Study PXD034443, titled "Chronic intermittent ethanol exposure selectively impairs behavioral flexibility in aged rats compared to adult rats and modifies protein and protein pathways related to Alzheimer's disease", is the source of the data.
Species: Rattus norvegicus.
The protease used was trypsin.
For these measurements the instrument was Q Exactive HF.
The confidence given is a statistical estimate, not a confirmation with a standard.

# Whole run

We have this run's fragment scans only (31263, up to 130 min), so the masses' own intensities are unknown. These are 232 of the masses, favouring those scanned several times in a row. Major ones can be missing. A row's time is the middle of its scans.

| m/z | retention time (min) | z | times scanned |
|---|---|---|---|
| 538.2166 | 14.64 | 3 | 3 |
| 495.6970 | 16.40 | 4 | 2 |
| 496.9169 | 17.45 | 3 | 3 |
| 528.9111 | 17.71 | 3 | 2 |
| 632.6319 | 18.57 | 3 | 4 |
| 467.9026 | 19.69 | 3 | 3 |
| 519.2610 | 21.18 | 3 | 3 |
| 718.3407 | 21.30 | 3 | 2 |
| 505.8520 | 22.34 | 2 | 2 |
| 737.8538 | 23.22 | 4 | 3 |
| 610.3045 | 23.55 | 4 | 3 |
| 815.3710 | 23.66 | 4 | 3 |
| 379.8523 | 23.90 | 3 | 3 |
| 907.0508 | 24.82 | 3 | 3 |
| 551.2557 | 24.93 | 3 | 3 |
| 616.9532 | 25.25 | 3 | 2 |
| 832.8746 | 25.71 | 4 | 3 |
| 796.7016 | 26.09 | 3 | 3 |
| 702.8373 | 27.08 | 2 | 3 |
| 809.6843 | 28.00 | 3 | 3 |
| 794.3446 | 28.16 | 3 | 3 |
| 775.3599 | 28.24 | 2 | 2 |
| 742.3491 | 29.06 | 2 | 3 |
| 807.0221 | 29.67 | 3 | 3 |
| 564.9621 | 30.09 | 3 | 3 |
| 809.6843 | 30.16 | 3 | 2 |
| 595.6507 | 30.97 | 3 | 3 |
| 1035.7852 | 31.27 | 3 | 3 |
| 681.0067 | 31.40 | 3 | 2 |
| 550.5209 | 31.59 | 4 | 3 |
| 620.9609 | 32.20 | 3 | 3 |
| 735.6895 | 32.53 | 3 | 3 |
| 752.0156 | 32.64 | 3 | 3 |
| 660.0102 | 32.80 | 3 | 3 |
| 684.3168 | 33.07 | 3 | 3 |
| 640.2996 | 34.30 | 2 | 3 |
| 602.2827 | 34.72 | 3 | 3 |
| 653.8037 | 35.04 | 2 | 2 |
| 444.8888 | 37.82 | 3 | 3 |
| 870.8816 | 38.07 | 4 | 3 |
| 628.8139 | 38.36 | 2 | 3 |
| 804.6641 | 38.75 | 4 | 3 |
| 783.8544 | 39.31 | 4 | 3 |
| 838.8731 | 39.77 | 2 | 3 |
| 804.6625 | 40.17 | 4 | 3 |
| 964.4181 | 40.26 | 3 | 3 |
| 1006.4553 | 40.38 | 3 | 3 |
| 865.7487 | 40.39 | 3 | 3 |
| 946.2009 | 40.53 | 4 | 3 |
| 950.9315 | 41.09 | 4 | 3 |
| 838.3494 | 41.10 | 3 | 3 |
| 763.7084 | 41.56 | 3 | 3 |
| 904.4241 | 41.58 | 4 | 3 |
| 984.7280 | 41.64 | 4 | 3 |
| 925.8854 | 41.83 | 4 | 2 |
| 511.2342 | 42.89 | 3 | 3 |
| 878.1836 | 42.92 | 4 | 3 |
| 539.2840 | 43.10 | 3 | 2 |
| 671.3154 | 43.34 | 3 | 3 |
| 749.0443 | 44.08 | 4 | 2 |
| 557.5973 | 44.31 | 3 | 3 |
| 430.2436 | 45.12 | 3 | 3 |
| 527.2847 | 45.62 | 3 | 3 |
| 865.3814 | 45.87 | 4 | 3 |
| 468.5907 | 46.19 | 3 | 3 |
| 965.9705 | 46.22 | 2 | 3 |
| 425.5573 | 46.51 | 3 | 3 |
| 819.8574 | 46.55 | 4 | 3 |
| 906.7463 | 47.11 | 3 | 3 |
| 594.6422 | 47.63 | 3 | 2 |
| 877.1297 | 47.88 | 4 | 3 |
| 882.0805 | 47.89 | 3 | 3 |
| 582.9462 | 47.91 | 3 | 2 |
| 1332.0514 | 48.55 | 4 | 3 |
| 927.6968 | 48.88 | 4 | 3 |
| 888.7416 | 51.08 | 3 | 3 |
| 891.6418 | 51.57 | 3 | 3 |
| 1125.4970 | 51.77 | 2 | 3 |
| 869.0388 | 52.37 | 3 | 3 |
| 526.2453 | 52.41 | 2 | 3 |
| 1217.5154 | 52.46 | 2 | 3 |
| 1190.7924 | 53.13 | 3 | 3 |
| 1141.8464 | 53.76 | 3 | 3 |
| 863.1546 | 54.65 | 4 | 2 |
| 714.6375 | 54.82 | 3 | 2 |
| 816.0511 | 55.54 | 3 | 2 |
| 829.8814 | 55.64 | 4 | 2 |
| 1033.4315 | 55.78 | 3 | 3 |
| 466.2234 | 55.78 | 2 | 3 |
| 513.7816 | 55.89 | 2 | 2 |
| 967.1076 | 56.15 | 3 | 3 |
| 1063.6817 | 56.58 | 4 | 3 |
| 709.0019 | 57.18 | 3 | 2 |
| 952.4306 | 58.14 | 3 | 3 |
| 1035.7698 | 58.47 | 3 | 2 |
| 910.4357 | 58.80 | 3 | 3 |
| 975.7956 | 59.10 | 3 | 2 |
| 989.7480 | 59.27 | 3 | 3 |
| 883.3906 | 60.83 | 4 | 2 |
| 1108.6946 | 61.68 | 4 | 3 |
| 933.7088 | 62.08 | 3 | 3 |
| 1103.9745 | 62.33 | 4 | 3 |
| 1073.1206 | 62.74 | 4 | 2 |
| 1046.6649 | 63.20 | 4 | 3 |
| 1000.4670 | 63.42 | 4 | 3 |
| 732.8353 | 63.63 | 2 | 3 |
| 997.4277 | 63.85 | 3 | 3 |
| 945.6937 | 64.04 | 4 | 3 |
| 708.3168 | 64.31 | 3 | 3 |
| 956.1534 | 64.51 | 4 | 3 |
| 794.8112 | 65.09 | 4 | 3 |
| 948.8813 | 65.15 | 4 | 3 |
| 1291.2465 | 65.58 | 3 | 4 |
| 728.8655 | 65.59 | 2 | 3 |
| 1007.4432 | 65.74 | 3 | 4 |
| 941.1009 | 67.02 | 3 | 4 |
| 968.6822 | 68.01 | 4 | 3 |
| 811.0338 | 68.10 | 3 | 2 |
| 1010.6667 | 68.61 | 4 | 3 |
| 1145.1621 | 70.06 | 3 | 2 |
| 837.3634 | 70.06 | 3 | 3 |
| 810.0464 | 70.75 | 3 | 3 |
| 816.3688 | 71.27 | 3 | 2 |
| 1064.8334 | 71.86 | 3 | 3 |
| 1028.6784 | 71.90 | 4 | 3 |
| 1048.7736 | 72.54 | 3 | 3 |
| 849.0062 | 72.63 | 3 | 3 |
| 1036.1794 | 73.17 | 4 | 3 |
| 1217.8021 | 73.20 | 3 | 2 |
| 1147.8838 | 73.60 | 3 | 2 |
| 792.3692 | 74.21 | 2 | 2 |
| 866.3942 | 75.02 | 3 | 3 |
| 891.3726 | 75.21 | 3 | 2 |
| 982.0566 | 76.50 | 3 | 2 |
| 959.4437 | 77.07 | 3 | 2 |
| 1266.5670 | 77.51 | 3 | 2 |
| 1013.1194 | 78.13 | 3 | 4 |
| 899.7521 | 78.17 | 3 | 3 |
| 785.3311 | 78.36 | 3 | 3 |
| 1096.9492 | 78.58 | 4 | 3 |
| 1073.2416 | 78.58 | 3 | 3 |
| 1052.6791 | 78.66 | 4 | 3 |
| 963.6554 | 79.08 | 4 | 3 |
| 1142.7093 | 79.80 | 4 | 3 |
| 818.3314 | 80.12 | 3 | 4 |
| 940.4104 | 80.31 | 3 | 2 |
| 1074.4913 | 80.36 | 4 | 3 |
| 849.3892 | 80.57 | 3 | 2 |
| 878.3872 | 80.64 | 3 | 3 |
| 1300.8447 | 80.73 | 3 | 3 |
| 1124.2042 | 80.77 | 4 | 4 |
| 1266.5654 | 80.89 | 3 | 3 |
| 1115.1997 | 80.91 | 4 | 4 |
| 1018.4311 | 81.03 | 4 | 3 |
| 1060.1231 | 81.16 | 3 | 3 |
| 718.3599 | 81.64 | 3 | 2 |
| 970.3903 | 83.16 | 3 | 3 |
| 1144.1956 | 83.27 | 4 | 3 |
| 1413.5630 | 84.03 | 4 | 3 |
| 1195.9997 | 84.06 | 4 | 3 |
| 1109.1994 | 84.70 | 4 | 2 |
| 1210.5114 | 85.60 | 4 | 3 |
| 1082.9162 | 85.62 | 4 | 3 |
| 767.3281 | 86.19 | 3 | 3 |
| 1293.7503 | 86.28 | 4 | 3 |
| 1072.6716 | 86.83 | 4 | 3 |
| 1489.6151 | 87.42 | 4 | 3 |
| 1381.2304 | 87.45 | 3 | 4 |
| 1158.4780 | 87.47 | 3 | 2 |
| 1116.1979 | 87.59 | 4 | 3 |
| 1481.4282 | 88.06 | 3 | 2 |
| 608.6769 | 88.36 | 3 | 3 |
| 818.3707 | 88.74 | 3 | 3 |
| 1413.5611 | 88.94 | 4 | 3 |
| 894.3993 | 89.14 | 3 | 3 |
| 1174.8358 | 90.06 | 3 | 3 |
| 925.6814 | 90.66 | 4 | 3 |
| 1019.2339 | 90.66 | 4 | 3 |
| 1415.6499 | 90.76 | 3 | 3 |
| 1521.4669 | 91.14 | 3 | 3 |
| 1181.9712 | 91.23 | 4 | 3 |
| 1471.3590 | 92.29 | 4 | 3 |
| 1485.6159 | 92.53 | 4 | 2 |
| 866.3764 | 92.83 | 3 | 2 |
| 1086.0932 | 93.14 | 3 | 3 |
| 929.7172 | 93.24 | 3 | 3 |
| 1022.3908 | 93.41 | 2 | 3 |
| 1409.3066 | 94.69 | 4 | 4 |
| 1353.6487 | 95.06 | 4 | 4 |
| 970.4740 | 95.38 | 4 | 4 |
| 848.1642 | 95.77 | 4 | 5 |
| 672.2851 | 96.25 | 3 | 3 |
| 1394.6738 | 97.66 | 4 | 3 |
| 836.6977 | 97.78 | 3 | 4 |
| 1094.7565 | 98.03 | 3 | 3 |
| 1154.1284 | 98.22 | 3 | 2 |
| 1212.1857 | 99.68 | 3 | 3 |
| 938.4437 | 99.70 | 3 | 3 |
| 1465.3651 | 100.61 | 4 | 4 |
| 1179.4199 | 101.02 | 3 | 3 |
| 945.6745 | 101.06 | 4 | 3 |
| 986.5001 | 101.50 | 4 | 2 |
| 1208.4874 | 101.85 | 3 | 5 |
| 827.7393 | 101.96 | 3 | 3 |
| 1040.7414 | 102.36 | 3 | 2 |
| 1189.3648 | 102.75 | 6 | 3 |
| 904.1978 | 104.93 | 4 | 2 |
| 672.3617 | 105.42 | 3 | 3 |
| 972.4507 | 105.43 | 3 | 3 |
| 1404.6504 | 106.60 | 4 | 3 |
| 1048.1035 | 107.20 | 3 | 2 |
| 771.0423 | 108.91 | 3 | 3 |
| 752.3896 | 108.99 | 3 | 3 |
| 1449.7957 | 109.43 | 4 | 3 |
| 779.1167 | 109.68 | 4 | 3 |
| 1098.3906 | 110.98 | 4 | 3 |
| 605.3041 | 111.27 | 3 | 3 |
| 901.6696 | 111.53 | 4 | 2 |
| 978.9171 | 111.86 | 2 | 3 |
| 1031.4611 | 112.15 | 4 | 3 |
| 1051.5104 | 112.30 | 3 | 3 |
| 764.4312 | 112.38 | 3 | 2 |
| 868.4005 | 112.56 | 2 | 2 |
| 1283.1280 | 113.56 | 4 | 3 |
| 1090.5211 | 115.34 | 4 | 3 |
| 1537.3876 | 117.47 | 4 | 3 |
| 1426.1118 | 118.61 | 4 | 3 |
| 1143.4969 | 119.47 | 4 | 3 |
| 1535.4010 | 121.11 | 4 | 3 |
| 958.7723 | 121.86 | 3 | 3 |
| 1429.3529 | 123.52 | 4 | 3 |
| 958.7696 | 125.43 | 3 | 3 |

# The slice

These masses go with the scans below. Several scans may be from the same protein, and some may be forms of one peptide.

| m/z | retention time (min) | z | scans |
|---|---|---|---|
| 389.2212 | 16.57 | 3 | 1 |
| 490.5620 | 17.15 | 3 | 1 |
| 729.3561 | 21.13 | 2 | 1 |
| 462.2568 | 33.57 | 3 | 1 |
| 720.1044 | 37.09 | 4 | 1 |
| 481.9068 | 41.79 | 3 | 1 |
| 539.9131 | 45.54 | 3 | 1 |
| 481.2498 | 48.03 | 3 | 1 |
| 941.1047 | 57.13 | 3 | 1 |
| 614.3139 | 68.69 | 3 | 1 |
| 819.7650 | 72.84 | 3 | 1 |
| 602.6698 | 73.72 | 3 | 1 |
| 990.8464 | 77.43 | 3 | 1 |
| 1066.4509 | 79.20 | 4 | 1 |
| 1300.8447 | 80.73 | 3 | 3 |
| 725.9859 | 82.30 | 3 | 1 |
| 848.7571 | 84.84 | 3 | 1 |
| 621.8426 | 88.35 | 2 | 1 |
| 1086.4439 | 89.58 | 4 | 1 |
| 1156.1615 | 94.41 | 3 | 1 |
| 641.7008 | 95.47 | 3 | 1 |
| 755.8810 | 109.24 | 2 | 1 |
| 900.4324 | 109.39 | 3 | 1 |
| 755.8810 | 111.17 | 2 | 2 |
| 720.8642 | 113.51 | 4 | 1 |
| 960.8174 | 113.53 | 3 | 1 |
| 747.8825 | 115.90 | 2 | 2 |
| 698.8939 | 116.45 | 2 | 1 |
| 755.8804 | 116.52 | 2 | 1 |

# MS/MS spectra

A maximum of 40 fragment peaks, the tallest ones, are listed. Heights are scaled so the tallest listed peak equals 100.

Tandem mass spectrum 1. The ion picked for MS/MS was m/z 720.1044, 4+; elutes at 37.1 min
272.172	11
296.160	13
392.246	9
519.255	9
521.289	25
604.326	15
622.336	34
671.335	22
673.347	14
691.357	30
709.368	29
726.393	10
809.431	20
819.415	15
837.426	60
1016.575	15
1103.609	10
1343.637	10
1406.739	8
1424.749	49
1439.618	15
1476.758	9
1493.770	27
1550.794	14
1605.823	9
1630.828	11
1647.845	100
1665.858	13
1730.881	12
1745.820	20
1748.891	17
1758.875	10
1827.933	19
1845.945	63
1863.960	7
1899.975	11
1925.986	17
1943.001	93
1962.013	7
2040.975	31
Leading candidate: (tmtpro)-SETSQPPTPGS(ph)PSHSPLHSGPRPR
Certainty: 0.95
Peak identities: 272.17 y2, 296.16 internal PPT, 392.25 b1, 521.29 b2, 604.33 b3-H2O, 622.34 b3, 691.36 b4-H2O, 709.37 b4, 809.43 a5, 819.42 b5-H2O, 837.43 b5, 1016.58 y9, 1103.61 y10, 1343.64 b23-NH3++, 1406.74 y13-H2O, 1424.75 y13, 1493.77 y14-H3PO4, 1550.79 y15-H3PO4, 1647.85 y16-H3PO4, 1745.82 y16, 1748.89 y17-H3PO4, 1845.95 y18-H3PO4, 1943.00 y19-H3PO4, 2040.98 y19

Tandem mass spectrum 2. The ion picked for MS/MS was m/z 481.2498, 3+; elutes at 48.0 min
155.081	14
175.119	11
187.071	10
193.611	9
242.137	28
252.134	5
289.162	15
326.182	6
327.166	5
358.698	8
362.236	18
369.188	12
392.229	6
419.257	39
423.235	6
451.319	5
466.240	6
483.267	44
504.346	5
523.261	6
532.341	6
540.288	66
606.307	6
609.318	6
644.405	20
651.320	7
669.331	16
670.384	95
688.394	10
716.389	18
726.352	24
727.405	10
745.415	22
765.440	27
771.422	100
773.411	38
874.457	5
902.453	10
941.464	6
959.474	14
Leading candidate: (tmtpro)-EAPNQDPGGPR
Certainty: 0.90
Peak identities: 175.12 y1, 193.61 y4++, 242.14 y5++, 369.19 y4-NH3, 466.24 y5-NH3, 483.27 y5, 688.39 a4, 716.39 b4, 726.35 y7, 941.46 b6-H2O, 959.47 b6

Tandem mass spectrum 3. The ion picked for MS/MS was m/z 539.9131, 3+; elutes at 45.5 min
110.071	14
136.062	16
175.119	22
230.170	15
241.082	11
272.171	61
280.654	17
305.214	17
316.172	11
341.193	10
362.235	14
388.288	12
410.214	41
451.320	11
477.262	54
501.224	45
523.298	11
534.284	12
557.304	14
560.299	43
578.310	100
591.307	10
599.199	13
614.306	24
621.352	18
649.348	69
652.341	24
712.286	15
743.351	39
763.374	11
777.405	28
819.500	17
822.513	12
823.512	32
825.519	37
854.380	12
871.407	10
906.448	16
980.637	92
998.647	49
Leading candidate: (tmtpro)-GDTAQEIC(cam)S(ph)PR
Certainty: 0.99
Peak identities: 175.12 y1, 272.17 y2, 305.21 tag ion, 341.19 y3-H3PO4, 362.24 b1, 477.26 b2, 501.22 y4-H3PO4, 560.30 b3-H2O, 578.31 b3, 599.20 y4, 614.31 y5-H3PO4, 621.35 a4, 649.35 b4, 712.29 y5, 743.35 y6-H3PO4, 777.41 b5, 871.41 y7-H3PO4, 906.45 b6

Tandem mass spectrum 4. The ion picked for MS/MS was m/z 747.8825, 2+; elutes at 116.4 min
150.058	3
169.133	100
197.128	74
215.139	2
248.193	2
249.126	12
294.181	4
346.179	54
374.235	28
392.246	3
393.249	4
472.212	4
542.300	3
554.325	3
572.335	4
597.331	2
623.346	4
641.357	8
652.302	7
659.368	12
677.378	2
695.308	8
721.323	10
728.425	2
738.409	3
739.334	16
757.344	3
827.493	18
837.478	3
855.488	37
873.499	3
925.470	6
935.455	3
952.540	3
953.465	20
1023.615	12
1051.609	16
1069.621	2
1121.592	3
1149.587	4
Leading candidate: (tmtpro)-S(ph)PTSPVPVPVM
Certainty: 0.98
Peak identities: 150.06 y1, 169.13 internal PV-CO, 197.13 internal PV, 249.13 y2, 294.18 internal PVP, 346.18 y3, 393.25 internal PVPV, 472.21 b1, 542.30 y5, 572.34 b3-H3PO4, 652.30 b3-H2O, 659.37 b4-H3PO4, 739.33 b4-H2O, 757.34 b4, 855.49 b6-H3PO4, 925.47 a6, 935.46 b6-H2O, 952.54 b7-H3PO4, 953.47 b6, 1051.61 b8-H3PO4, 1121.59 a8, 1149.59 b8

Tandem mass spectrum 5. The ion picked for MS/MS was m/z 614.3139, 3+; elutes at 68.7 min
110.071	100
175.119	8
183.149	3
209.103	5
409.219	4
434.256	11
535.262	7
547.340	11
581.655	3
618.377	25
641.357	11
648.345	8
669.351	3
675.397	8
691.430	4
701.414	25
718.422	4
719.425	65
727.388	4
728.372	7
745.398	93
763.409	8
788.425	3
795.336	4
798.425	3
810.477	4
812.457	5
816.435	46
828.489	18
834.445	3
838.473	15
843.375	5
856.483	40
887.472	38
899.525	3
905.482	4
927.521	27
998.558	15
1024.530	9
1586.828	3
Leading candidate: (tmtpro)-ELATHAAPLGS(ph)YAR
Certainty: 0.99
Peak identities: 110.07 immonium H, 175.12 y1, 209.10 internal HA, 409.22 y3, 434.26 b1, 535.26 y5-H3PO4, 547.34 b2, 581.66 p-H3PO4+++, 618.38 b3, 648.35 y6-H3PO4, 691.43 a4, 701.41 b4-H2O, 719.43 b4, 745.40 y7-H3PO4, 816.44 y8-H3PO4, 828.49 a5, 838.47 b5-H2O, 843.38 y7, 856.48 b5, 887.47 y9-H3PO4, 899.53 a6, 927.52 b6, 998.56 b7, 1024.53 y10-H3PO4

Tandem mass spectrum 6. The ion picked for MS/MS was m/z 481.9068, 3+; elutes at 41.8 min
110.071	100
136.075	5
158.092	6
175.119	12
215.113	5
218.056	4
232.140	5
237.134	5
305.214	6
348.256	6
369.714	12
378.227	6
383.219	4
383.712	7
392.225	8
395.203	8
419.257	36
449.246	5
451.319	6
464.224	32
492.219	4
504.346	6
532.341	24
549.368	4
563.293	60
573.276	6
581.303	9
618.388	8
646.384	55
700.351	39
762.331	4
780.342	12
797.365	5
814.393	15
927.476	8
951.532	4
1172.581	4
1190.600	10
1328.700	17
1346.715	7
Leading candidate: (tmtpro)-NLNHVS(ph)YGR
Certainty: 0.99
Peak identities: 110.07 immonium H, 136.08 immonium Y, 158.09 y1-NH3, 175.12 y1, 215.11 y2-NH3, 232.14 y2, 237.13 internal HV, 305.21 tag ion, 383.22 b4-H2O++, 383.71 b4-NH3++, 392.23 b4++, 395.20 y3, 419.26 b1, 449.25 p-H3PO4+++, 464.22 y4-H3PO4, 504.35 a2, 532.34 b2, 563.29 y5-H3PO4, 618.39 a3, 646.38 b3, 700.35 y6-H3PO4, 814.39 y7-H3PO4, 927.48 y8-H3PO4, 951.53 b6-H3PO4

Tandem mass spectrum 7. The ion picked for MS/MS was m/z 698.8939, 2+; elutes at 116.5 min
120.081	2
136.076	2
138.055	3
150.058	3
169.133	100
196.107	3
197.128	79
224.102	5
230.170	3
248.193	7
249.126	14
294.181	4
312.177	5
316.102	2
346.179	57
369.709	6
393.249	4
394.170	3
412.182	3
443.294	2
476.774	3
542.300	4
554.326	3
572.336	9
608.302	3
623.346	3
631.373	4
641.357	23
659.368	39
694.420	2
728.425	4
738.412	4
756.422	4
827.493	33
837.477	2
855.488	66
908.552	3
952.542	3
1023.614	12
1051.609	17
Compared with scan 4, this peptide measures about 97.98 Da lighter. Shared peaks include that scan's y1, y2, y3 and y5. Moved by the same mass: scan 4's b4 to 659.37, b6 to 855.49, b8 to 1051.61.
Leading candidate: (tmtpro)-S(-h2o)PTSPVPVPVM
Certainty: 0.70
Other candidates: (tmtpro)-SPT(-h2o)SPVPVPVM (prob. 0.15)
Peak identities for the first candidate: 150.06 y1, 169.13 internal PV-CO, 197.13 internal PV, 249.13 y2, 294.18 internal PVP, 346.18 y3, 393.25 internal PVPV, 443.29 a2, 542.30 y5, 554.33 b3-H2O, 572.34 b3, 631.37 a4, 659.37 b4, 728.43 a5, 756.42 b5, 827.49 a6, 837.48 b6-H2O, 855.49 b6, 952.54 b7, 1023.61 a8, 1051.61 b8

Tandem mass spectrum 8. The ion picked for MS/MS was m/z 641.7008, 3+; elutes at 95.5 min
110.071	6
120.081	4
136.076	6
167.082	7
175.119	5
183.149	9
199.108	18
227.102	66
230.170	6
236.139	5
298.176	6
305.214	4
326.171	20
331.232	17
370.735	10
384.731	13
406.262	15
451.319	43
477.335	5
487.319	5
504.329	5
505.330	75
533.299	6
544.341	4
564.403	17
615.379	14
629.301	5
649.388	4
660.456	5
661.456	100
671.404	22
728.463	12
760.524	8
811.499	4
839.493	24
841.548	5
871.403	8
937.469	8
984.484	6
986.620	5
Leading candidate: (tmtpro)-TVPS(ph)PAPEVPLK(tmtpro)
Certainty: 0.99
Peak identities: 199.11 internal PE-CO, 227.10 internal PE, 305.21 tag ion, 326.17 internal PEV, 331.23 y3++, 406.26 b1, 451.32 y1, 477.34 a2, 487.32 b2-H2O, 505.33 b2, 564.40 y2, 661.46 y3, 671.40 b4-H3PO4, 760.52 y4, 839.49 b6-H3PO4, 937.47 b6, 986.62 y6

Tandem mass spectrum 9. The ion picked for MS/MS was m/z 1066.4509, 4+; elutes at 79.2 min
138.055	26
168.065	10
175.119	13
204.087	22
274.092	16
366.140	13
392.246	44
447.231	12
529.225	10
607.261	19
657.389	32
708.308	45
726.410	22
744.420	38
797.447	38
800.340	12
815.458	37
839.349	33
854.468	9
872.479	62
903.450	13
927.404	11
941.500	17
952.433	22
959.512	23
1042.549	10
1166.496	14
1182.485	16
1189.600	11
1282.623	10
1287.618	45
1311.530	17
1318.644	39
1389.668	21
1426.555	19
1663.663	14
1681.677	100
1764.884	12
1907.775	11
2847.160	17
Leading candidate: (tmtpro)-SPPASAGSTEEPTGSGEAAEAS(ph)PEPSADEDDLMTC(cam)SNAR
Certainty: 0.70
Other candidates: (tmtpro)-SPPASAGSTEEPTGS(ph)GEAAEASPEPSADEDDLMTC(cam)SNAR (prob. 0.20); (tmtpro)-SPPASAGSTEEPT(ph)GSGEAAEASPEPSADEDDLMTC(cam)SNAR (prob. 0.10)
Peak identities for the first candidate: 175.12 y1, 392.25 b1, 447.23 y4, 529.23 internal PTGSGE, 607.26 y5, 657.39 b4, 708.31 y6, 726.41 b5-H2O, 744.42 b5, 797.45 b6-H2O, 815.46 b6, 839.35 y7, 854.47 b7-H2O, 872.48 b7, 941.50 b8-H2O, 952.43 y8, 959.51 b8, 1042.55 b9-H2O, 1182.49 y10, 1189.60 b10, 1311.53 y11, 1318.64 b11, 1426.56 y12, 1663.66 y15-H2O, 1681.68 y15, 1907.78 y17, 2847.16 y28-H3PO4

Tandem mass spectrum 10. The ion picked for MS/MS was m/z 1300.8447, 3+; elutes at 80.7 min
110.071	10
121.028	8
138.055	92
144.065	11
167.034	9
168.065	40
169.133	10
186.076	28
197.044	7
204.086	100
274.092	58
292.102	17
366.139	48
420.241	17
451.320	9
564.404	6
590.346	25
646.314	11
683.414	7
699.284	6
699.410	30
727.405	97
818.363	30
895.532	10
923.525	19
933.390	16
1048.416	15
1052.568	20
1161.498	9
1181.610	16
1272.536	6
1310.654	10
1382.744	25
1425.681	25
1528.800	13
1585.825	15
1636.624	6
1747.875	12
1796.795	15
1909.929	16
Leading candidate: (tmtpro)-DLGHPVEEEDES(ph)GDQEDDDDELDDGDRDQDI
Certainty: 0.90
Peak identities: 110.07 immonium H, 420.24 b1, 590.35 b3, 646.31 y5, 699.28 internal PVEEED, 699.41 a4, 727.41 b4, 818.36 y7, 895.53 a6, 923.53 b6, 933.39 y8, 1048.42 y9, 1052.57 b7, 1161.50 y10, 1181.61 b8, 1272.54 y11-H2O, 1310.65 b9, 1425.68 b10

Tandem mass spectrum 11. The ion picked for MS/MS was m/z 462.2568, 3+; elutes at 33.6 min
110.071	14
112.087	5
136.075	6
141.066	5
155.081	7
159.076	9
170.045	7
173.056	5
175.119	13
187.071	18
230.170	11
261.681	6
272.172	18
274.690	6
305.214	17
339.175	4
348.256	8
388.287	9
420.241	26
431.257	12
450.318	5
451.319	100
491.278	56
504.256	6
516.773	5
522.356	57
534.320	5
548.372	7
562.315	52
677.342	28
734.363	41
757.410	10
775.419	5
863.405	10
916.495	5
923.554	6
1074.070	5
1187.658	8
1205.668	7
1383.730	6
Leading candidate: (tmtpro)-DAADGEAK(tmtpro)
Certainty: 0.99
Peak identities: 159.08 internal AD-CO, 173.06 internal DG, 187.07 internal AD, 261.68 y2++, 305.21 tag ion, 420.24 b1, 451.32 y1, 491.28 b2, 522.36 y2, 534.32 a3, 562.32 b3, 677.34 b4, 734.36 b5, 863.41 b6

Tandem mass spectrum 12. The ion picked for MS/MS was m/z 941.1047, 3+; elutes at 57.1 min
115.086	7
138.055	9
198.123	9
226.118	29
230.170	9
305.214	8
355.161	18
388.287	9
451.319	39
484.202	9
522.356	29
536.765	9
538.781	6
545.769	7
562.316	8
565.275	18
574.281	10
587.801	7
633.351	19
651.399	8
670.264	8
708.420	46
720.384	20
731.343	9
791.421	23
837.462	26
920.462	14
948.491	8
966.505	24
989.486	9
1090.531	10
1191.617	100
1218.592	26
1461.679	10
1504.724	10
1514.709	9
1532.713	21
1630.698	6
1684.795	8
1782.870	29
Leading candidate: (tmtpro)-AGEASAES(ph)TGAADGAPQEEGEAK(tmtpro)
Certainty: 0.85
Other candidates: (tmtpro)-AGEASAEST(ph)GAADGAPQEEGEAK(tmtpro) (prob. 0.15)
Peak identities for the first candidate: 198.12 internal PQ-CO, 226.12 internal PQ, 305.21 tag ion, 355.16 internal PQE, 451.32 y1, 484.20 internal PQEE, 522.36 y2, 538.78 y7-H2O++, 562.32 b3, 587.80 y8-NH3++, 633.35 b4, 651.40 y3, 670.26 internal PQEEGE, 708.42 y4, 720.38 b5, 791.42 b6, 837.46 y5, 920.46 b7, 948.49 y6-H2O, 966.51 y6, 989.49 b8-H3PO4, 1090.53 b9-H3PO4, 1191.62 y8, 1218.59 b11-H3PO4, 1461.68 b14-H3PO4, 1532.71 b15-H3PO4, 1630.70 b15

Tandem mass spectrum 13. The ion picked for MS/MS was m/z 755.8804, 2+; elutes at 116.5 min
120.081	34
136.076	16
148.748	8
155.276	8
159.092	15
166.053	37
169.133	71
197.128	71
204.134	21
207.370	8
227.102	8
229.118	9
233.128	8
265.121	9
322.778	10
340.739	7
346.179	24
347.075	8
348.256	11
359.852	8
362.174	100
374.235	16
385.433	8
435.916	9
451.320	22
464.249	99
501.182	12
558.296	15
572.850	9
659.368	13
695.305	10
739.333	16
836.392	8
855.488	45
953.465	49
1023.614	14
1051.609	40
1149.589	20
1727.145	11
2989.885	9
Relative to scan 4, the neutral mass is about 16.00 Da heavier. Recurring here: that scan's b6 and b8. Shifted by that mass: scan 4's y1 to 166.05, y2 to 265.12, y3 to 362.17, y5 to 558.30.
Leading candidate: (tmtpro)-S(ph)PTSPVPVPVM(ox)
Certainty: 0.75
Other candidates: (tmtpro)-SPTS(ph)PVPVPVM(ox) (prob. 0.15); (tmtpro)-SPT(ph)SPVPVPVM(ox) (prob. 0.05)
Peak identities for the first candidate: 166.05 y1, 265.12 y2, 362.17 y3, 558.30 y5, 659.37 b4-H3PO4, 739.33 b4-H2O, 836.39 b5-H2O, 855.49 b6-H3PO4, 953.47 b6, 1051.61 b8-H3PO4, 1149.59 b8

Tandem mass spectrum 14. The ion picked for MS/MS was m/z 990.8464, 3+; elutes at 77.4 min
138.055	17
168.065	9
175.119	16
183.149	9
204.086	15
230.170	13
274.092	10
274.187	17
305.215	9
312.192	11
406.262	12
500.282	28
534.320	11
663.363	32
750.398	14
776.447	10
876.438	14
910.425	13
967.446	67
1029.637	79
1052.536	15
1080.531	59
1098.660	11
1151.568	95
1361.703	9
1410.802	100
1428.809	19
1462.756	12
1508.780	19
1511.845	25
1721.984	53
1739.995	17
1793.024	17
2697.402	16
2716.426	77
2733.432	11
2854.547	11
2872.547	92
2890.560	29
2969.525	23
Leading candidate: (tmtpro)-TQESC(cam)GIAPLTPSQS(ph)PK(tmtpro)PEVR
Certainty: 0.98
Peak identities: 175.12 y1, 274.19 y2, 305.22 tag ion, 312.19 internal PLT, 406.26 b1, 500.28 y4, 534.32 b2, 663.36 b3, 750.40 b4, 910.43 b5, 967.45 b6, 1029.64 y6, 1052.54 a7, 1080.53 b7, 1098.66 y7-H3PO4, 1151.57 b8, 1361.70 b10, 1410.80 y10-H3PO4, 1462.76 b11, 1508.78 y10, 1511.85 y11-H3PO4, 1721.98 y13-H3PO4, 1793.02 y14-H3PO4

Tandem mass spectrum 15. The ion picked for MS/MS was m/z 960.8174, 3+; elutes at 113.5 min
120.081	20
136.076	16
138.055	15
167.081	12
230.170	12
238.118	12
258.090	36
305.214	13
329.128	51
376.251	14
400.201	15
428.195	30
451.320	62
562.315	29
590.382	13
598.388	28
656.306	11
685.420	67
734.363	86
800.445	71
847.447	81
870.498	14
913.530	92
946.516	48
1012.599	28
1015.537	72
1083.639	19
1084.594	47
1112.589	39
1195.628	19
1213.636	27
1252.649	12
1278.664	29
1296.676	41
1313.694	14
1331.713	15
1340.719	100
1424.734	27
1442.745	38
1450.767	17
Leading candidate: (tmtpro)-AADGDLVS(ph)PTTQPC(cam)AVLDSFK(tmtpro)
Certainty: 0.98
Peak identities: 120.08 immonium F, 258.09 internal PC(cam), 305.21 tag ion, 329.13 internal PC(cam)A, 376.25 b1, 428.20 internal PC(cam)AV, 451.32 y1, 562.32 b3, 598.39 y2, 656.31 internal PC(cam)AVLD, 685.42 y3, 734.36 b5, 800.45 y4, 847.45 b6, 913.53 y5, 946.52 b7, 1012.60 y6, 1015.54 b8-H3PO4, 1083.64 y7, 1112.59 b9-H3PO4, 1213.64 b10-H3PO4, 1340.72 y9, 1442.75 b12-H3PO4, 1450.77 y10-H2O

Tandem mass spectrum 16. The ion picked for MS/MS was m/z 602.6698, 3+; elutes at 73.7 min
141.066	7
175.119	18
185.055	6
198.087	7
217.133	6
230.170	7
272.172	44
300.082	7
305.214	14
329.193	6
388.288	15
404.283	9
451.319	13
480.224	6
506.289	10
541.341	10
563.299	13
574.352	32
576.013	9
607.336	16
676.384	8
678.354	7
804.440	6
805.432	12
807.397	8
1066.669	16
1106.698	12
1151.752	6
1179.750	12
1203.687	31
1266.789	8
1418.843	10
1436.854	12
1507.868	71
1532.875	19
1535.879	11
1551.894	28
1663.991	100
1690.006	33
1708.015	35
Leading candidate: (tmtpro)-RPPVVVNLSTS(ph)PR
Certainty: 0.85
Peak identities: 175.12 y1, 272.17 y2, 305.21 tag ion, 541.34 b2-NH3, 1066.67 b7, 1151.75 a8, 1179.75 b8, 1266.79 b9, 1436.85 b11-H3PO4

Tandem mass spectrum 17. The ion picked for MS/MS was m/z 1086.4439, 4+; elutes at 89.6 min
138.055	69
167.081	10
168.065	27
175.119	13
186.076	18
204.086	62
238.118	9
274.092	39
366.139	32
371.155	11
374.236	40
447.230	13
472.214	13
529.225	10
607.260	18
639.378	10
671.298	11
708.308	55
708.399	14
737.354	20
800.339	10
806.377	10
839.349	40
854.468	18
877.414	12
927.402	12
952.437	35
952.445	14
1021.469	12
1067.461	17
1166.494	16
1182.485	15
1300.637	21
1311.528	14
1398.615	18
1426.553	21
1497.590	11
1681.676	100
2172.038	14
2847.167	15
Leading candidate: (tmtpro)-S(ph)PPASAGSTEEPTGSGEAAEAS(ph)PEPSADEDDLMTC(cam)SNAR
Certainty: 0.65
Other candidates: (tmtpro)-S(ph)PPASAGSTEEPTGS(ph)GEAAEASPEPSADEDDLMTC(cam)SNAR (prob. 0.15); (tmtpro)-S(ph)PPASAGSTEEPT(ph)GSGEAAEASPEPSADEDDLMTC(cam)SNAR (prob. 0.10)
Peak identities for the first candidate: 175.12 y1, 371.16 internal PSAD, 447.23 y4, 472.21 b1, 529.23 internal PTGSGE, 607.26 y5, 639.38 b4-H3PO4, 708.31 y6, 737.35 b4, 806.38 b5-H2O, 839.35 y7, 854.47 b7-H3PO4, 877.41 b6-H2O, 952.44 y8, 952.45 b7, 1021.47 b8-H2O, 1067.46 y9, 1182.49 y10, 1300.64 b11-H3PO4, 1311.53 y11, 1398.62 b11, 1426.55 y12, 1497.59 y13, 1681.68 y15, 2847.17 y28-H3PO4

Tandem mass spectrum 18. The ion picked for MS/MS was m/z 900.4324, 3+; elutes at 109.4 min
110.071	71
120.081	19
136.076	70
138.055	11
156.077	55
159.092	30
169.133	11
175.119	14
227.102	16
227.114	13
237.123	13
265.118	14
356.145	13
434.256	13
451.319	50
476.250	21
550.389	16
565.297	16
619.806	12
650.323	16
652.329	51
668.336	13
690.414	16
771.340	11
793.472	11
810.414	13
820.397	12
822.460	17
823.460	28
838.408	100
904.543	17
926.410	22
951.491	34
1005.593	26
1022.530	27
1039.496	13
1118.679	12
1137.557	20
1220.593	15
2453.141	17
Leading candidate: (tmtpro)-EMSWIADTYASTIGHYDINAH
Certainty: 0.99
Peak identities: 110.07 immonium H, 136.08 immonium Y, 156.08 y1, 159.09 immonium W, 227.11 y2, 237.12 internal TY-CO, 265.12 internal TY, 434.26 b1, 565.30 b2, 652.33 b3, 810.41 a4, 820.40 b4-H2O, 838.41 b4, 926.41 y8, 951.49 b5, 1022.53 b6, 1039.50 y9, 1137.56 b7, 1220.59 b8-H2O

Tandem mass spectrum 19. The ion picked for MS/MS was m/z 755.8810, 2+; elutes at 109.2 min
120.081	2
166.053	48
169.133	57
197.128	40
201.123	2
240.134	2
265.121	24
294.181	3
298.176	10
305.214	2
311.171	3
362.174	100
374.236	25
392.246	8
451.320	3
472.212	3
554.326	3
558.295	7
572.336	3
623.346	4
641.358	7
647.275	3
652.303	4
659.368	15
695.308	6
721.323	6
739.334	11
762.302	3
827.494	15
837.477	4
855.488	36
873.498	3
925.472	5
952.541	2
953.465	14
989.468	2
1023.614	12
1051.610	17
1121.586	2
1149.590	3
Against scan 4, this peptide measures about 16.00 Da heavier. Recurring here: scan 4's b1, b6 and b8. Shifted by that mass: scan 4's y1 to 166.05, y2 to 265.12, y3 to 362.17, y5 to 558.30.
Leading candidate: (tmtpro)-S(ph)PTSPVPVPVM(ox)
Certainty: 0.85
Other candidates: (tmtpro)-SPTS(ph)PVPVPVM(ox) (prob. 0.10)
Peak identities for the first candidate: 166.05 y1, 169.13 internal PV-CO, 197.13 internal PV, 201.12 y2-CH4SO, 265.12 y2, 294.18 internal PVP, 298.18 y3-CH4SO, 305.21 tag ion, 362.17 y3, 472.21 b1, 558.30 y5, 572.34 b3-H3PO4, 652.30 b3-H2O, 659.37 b4-H3PO4, 739.33 b4-H2O, 855.49 b6-H3PO4, 925.47 a6, 952.54 b7-H3PO4, 953.47 b6, 1051.61 b8-H3PO4, 1121.59 a8, 1149.59 b8

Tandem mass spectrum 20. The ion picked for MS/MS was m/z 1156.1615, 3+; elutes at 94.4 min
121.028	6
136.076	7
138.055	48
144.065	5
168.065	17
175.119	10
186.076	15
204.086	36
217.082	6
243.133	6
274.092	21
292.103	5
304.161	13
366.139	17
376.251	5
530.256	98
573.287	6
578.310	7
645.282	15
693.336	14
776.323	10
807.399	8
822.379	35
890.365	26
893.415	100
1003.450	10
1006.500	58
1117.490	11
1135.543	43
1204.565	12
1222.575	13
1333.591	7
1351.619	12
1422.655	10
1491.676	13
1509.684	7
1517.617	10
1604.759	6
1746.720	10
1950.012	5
Leading candidate: (tmtpro)-ASDDEALESEASIGTADS(ph)SENLNMDPEER
Certainty: 0.40
Other candidates: (tmtpro)-ASDDEALESEASIGTADSS(ph)ENLNMDPEER (prob. 0.40); (tmtpro)-ASDDEALESEASIGT(ph)ADSSENLNMDPEER (prob. 0.15)
Peak identities for the first candidate: 175.12 y1, 217.08 internal ES, 243.13 internal LE, 304.16 y2, 376.25 b1, 530.26 y4, 578.31 b3, 645.28 y5, 693.34 b4, 776.32 y6, 822.38 b5, 890.37 y7, 893.42 b6, 1003.45 y8, 1006.50 b7, 1117.49 y9, 1135.54 b8, 1204.57 b9-H2O, 1222.58 b9, 1351.62 b10, 1422.66 b11, 1491.68 b12-H2O, 1509.68 b12, 1517.62 y13-H3PO4, 1604.76 b13-H2O, 1746.72 y16-H3PO4

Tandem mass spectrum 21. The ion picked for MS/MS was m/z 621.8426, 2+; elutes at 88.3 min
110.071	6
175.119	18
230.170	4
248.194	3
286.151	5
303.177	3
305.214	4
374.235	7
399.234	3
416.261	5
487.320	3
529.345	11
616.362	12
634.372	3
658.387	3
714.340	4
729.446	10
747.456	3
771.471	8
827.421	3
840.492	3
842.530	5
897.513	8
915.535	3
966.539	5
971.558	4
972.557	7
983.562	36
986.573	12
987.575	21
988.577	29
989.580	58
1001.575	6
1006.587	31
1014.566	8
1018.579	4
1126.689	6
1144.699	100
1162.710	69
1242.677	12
Leading candidate: (tmtpro)-S(ph)LEILQR
Certainty: 0.99
Peak identities: 175.12 y1, 286.15 y2-NH3, 303.18 y2, 305.21 tag ion, 399.23 y3-NH3, 416.26 y3, 487.32 b2-H3PO4, 529.35 y4, 616.36 b3-H3PO4, 658.39 y5, 714.34 b3, 729.45 b4-H3PO4, 771.47 y6, 827.42 b4, 842.53 b5-H3PO4, 1242.68 p

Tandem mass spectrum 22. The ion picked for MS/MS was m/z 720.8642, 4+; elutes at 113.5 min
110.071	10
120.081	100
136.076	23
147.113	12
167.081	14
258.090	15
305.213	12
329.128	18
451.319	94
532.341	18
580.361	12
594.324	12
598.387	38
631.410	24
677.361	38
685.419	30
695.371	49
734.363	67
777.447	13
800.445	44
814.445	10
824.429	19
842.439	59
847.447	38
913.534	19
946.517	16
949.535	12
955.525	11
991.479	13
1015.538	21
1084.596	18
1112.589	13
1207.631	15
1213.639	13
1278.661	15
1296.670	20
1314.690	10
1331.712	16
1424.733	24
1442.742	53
Same neutral mass as scan 15, at another charge and at about the same time. Shared peaks include scan 15's b5, b6, b7, y1, y2, y3, y4 and y5.
Leading candidate: (tmtpro)-AADGDLVS(ph)PTTQPC(cam)AVLDSFK(tmtpro)
Certainty: 0.95
Peak identities: 120.08 immonium F, 258.09 internal PC(cam), 305.21 tag ion, 329.13 internal PC(cam)A, 451.32 y1, 598.39 y2, 685.42 y3, 734.36 b5, 800.45 y4, 847.45 b6, 913.53 y5, 946.52 b7, 1015.54 b8-H3PO4, 1112.59 b9-H3PO4, 1213.64 b10-H3PO4, 1314.69 b11-H3PO4, 1442.74 b12-H3PO4

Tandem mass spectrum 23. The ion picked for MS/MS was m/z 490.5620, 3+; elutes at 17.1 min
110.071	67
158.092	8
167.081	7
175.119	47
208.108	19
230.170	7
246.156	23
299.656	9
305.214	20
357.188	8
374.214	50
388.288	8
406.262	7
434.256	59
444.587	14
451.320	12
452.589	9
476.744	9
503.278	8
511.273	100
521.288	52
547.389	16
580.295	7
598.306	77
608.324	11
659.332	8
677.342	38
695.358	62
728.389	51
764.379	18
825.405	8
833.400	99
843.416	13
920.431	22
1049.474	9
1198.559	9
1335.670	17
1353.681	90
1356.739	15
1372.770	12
Leading candidate: (tmtpro)-ESSS(ph)PSHQAR
Certainty: 0.98
Peak identities: 110.07 immonium H, 158.09 y1-NH3, 175.12 y1, 246.16 y2, 299.66 y5++, 305.21 tag ion, 357.19 y3-NH3, 374.21 y3, 406.26 a1, 434.26 b1, 503.28 b2-H2O, 511.27 y4, 521.29 b2, 580.30 y5-H2O, 598.31 y5, 608.32 b3, 677.34 b4-H3PO4, 695.36 y6, 764.38 y7-H3PO4

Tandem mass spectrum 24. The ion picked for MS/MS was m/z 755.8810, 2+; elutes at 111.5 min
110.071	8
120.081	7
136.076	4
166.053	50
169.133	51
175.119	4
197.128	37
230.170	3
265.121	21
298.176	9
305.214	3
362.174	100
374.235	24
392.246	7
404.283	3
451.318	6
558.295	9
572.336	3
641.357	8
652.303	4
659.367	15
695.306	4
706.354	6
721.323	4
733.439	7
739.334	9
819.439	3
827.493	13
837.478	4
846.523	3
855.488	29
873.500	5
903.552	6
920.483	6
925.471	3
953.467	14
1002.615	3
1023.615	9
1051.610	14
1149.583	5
Leading candidate: (tmtpro)-SPTS(ph)PVPVPVM(ox)
Certainty: 0.45
Other candidates: (tmtpro)-S(ph)PTSPVPVPVM(ox) (prob. 0.35); (tmtpro)-SPT(ph)SPVPVPVM(ox) (prob. 0.15)
Peak identities for the first candidate: 166.05 y1, 169.13 internal PV-CO, 197.13 internal PV, 265.12 y2, 298.18 y3-CH4SO, 305.21 tag ion, 362.17 y3, 392.25 b1, 558.30 y5, 572.34 b3-H2O, 659.37 b4-H3PO4, 739.33 b4-H2O, 855.49 b6-H3PO4, 925.47 a6, 953.47 b6, 1051.61 b8-H3PO4, 1149.58 b8

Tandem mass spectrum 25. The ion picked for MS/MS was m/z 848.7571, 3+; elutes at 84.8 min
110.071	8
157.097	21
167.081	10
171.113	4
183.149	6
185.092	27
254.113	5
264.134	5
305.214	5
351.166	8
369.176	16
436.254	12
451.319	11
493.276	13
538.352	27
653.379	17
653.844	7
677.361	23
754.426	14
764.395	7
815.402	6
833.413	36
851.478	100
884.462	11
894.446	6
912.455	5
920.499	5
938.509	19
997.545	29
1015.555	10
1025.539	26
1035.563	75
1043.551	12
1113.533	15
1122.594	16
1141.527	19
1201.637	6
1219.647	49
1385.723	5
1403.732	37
Leading candidate: (tmtpro)-MGPSSS(ph)PIPSPSPSPTDSK(tmtpro)
Certainty: 0.98
Peak identities: 157.10 internal PS-CO, 167.08 internal PS-H2O, 185.09 internal PS, 305.21 tag ion, 369.18 internal PSPS, 436.25 b1, 451.32 y1, 493.28 b2, 538.35 y2, 653.38 y3, 653.84 y10++, 677.36 b4, 754.43 y4, 764.40 b5, 833.41 b6-H3PO4, 851.48 y5, 920.50 y6-H2O, 938.51 y6, 1035.56 y7, 1043.55 b8-H3PO4, 1113.53 a8, 1122.59 y8, 1141.53 b8, 1201.64 y9-H2O, 1219.65 y9, 1385.72 y11-H2O, 1403.73 y11

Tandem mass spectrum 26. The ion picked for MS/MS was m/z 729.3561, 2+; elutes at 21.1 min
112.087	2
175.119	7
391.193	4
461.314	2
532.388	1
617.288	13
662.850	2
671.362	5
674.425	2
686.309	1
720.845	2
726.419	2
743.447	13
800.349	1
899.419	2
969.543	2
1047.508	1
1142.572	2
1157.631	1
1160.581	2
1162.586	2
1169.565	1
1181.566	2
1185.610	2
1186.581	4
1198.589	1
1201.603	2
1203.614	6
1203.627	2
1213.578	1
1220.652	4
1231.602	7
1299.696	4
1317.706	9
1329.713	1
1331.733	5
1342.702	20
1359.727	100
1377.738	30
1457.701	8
Leading candidate: (tmtpro)-RVNS(ph)PESER
Certainty: 0.99
Peak identities: 112.09 immonium R-NH3, 175.12 y1, 391.19 y3, 461.31 b1, 532.39 a2, 617.29 y5, 674.43 b3, 686.31 y6-H3PO4, 720.85 p-NH3++, 743.45 b4-H3PO4, 800.35 y7-H3PO4, 899.42 y8-H3PO4, 969.54 b6-H3PO4, 1185.61 b8-H3PO4, 1457.70 p

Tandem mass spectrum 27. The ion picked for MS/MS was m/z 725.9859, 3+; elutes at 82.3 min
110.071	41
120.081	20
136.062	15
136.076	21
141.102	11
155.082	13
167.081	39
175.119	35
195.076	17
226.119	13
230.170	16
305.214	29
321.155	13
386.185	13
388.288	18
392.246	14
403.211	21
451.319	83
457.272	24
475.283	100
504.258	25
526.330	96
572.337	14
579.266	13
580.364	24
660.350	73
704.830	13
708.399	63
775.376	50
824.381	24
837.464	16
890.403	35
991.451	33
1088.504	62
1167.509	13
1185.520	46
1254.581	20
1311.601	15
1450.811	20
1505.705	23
Leading candidate: (tmtpro)-ST(ph)PPGPS(ph)PTDDGVTPMR
Certainty: 0.95
Peak identities: 155.08 internal PG, 175.12 y1, 305.21 tag ion, 386.19 y3-NH3, 392.25 b1, 403.21 y3, 475.28 b2-H3PO4, 504.26 y4, 572.34 b3-H3PO4, 579.27 y11-H3PO4++, 660.35 y6, 704.83 y14-H3PO4++, 775.38 y7, 824.38 b5, 890.40 y8, 991.45 y9, 1088.50 y10, 1254.58 y12-H3PO4, 1311.60 y13-H3PO4, 1505.71 y15-H3PO4

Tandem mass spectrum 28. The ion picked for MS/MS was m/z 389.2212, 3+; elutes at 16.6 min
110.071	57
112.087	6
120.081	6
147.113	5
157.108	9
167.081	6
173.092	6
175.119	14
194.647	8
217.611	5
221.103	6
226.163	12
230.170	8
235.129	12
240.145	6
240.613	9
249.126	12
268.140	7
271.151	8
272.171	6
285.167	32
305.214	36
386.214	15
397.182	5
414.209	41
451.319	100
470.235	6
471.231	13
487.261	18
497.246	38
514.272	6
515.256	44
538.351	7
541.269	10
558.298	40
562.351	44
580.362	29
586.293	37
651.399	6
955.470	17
Leading candidate: RQETAEK(tmtpro)
Certainty: 0.98
Peak identities: 112.09 immonium R-NH3, 173.09 internal TA, 226.16 y1++, 249.13 b4-H2O++, 268.14 b2-NH3, 285.17 b2, 305.21 tag ion, 386.21 a3, 397.18 b3-NH3, 414.21 b3, 451.32 y1, 487.26 a4, 497.25 b4-H2O, 515.26 b4, 558.30 a5, 562.35 y2-H2O, 580.36 y2, 586.29 b5, 651.40 y3

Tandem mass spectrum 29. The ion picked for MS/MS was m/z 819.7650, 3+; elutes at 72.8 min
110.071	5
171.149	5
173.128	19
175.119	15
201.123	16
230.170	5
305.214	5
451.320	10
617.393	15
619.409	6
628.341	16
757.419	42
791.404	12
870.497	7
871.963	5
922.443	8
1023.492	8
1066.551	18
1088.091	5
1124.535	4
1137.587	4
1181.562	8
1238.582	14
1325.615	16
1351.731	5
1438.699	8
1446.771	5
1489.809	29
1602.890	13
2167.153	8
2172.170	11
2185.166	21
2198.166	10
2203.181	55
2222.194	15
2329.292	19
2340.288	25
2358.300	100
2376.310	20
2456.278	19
Leading candidate: (tmtpro)-GVGVPSS(ph)PVRAPPDSPTTPVR
Certainty: 0.75
Other candidates: (tmtpro)-GVGVPS(ph)SPVRAPPDSPTTPVR (prob. 0.15)
Peak identities for the first candidate: 175.12 y1, 305.21 tag ion, 617.39 b4, 757.42 y7, 870.50 b7-H3PO4, 871.96 y17-H3PO4++, 1066.55 y10, 1137.59 y11, 1489.81 y14, 1602.89 b14-H3PO4

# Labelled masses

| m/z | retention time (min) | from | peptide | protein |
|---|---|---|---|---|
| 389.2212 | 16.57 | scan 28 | RQETAEK(tmtpro) | Sptbn2 |
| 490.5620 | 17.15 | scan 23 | (tmtpro)-ESSS(ph)PSHQAR | Ttbk1 |
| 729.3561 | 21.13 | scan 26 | (tmtpro)-RVNS(ph)PESER | Ttbk1 |
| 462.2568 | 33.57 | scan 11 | (tmtpro)-DAADGEAK(tmtpro) | Basp1 |
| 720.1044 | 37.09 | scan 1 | (tmtpro)-SETSQPPTPGS(ph)PSHSPLHSGPRPR | Ttbk1 |
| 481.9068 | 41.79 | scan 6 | (tmtpro)-NLNHVS(ph)YGR | Glud1 |
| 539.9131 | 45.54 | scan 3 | (tmtpro)-GDTAQEIC(cam)S(ph)PR | Nup98 |
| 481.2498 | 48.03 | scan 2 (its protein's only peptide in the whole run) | (tmtpro)-EAPNQDPGGPR | Dus2 (rests on one peptide) |
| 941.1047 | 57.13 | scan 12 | (tmtpro)-AGEASAES(ph)TGAADGAPQEEGEAK(tmtpro) (site uncertain) | Basp1 |
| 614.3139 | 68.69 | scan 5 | (tmtpro)-ELATHAAPLGS(ph)YAR | Ajm1 |
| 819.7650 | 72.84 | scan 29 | (tmtpro)-GVGVPSS(ph)PVRAPPDSPTTPVR (site uncertain) | Ttbk1 |
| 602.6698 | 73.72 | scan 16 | (tmtpro)-RPPVVVNLSTS(ph)PR | Ajm1 |
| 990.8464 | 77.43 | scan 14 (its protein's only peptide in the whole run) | (tmtpro)-TQESC(cam)GIAPLTPSQS(ph)PK(tmtpro)PEVR | Hspa12b (rests on one peptide) |
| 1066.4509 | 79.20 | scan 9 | (tmtpro)-SPPASAGSTEEPTGSGEAAEAS(ph)PEPSADEDDLMTC(cam)SNAR (site uncertain) | Ajm1 |
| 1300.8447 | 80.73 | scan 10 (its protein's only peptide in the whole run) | (tmtpro)-DLGHPVEEEDES(ph)GDQEDDDDELDDGDRDQDI | Uso1 (rests on one peptide) |
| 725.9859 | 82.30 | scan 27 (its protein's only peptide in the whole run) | (tmtpro)-ST(ph)PPGPS(ph)PTDDGVTPMR | Erich3 (rests on one peptide) |
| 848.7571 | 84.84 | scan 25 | (tmtpro)-MGPSSS(ph)PIPSPSPSPTDSK(tmtpro) | Prkcg |
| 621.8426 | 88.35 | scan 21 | (tmtpro)-S(ph)LEILQR | Myo9a |
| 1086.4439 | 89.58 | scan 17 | (tmtpro)-S(ph)PPASAGSTEEPTGSGEAAEAS(ph)PEPSADEDDLMTC(cam)SNAR (site uncertain) | Ajm1 |
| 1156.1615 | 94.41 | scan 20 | (tmtpro)-ASDDEALESEASIGTADS(ph)SENLNMDPEER (site uncertain) | Myo9a |
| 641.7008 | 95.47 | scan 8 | (tmtpro)-TVPS(ph)PAPEVPLK(tmtpro) | Nup98 |
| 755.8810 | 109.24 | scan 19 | (tmtpro)-S(ph)PTSPVPVPVM(ox) (site uncertain) | Prkcg |
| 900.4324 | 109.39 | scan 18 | (tmtpro)-EMSWIADTYASTIGHYDINAH | Glud1 |
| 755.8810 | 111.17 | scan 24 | (tmtpro)-SPTS(ph)PVPVPVM(ox) (site uncertain) | Prkcg |
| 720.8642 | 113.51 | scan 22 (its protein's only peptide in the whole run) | (tmtpro)-AADGDLVS(ph)PTTQPC(cam)AVLDSFK(tmtpro) | Txlng (rests on one peptide) |
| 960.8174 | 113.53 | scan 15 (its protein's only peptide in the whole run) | (tmtpro)-AADGDLVS(ph)PTTQPC(cam)AVLDSFK(tmtpro) | Txlng (rests on one peptide) |
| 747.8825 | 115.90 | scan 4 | (tmtpro)-S(ph)PTSPVPVPVM | Prkcg |
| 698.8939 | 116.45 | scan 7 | (tmtpro)-S(-h2o)PTSPVPVPVM (site uncertain) | Prkcg |
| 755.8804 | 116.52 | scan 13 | (tmtpro)-S(ph)PTSPVPVPVM(ox) (site uncertain) | Prkcg |

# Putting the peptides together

- Scans 1, 23, 26 and 29: 4 peptides of non-specific serine/threonine protein kinase (Ttbk1, A0A8I5ZQS3). These scans cover residues 427-447, 453-461, 628-651 and 1338-1347 of its 1400 residues.
- Scans 3 and 8: 2 peptides of Nuclear pore complex protein Nup98-Nup96 (Nup98, P49793). These scans cover residues 1019-1029 and 1095-1106 of its 1816 residues.
- Scans 4, 7, 13, 19, 24 and 25: 2 peptides of Protein kinase C gamma type (Prkcg, P63319). These scans cover residues 317-335 and 687-697 of its 697 residues.
- Scans 5, 9, 16 and 17: 3 peptides of Apical junction component 1 homolog (Ajm1, D3ZTF0). These scans cover residues 489-501, 631-669 and 784-797 of its 974 residues.
- Scans 6 and 18: 2 peptides of Glutamate dehydrogenase 1, mitochondrial (Glud1, P10860). These scans cover residues 232-252 and 445-453 of its 558 residues.
- Scans 11 and 12: 2 peptides of Brain acid soluble protein 1 (Basp1, Q05175). These scans cover residues 61-68 and 123-145 of its 220 residues.
- Scans 20 and 21: 2 peptides of Unconventional myosin-IXa (Myo9a, Q9Z1N3). These scans cover residues 755-761 and 2447-2475 of its 2626 residues.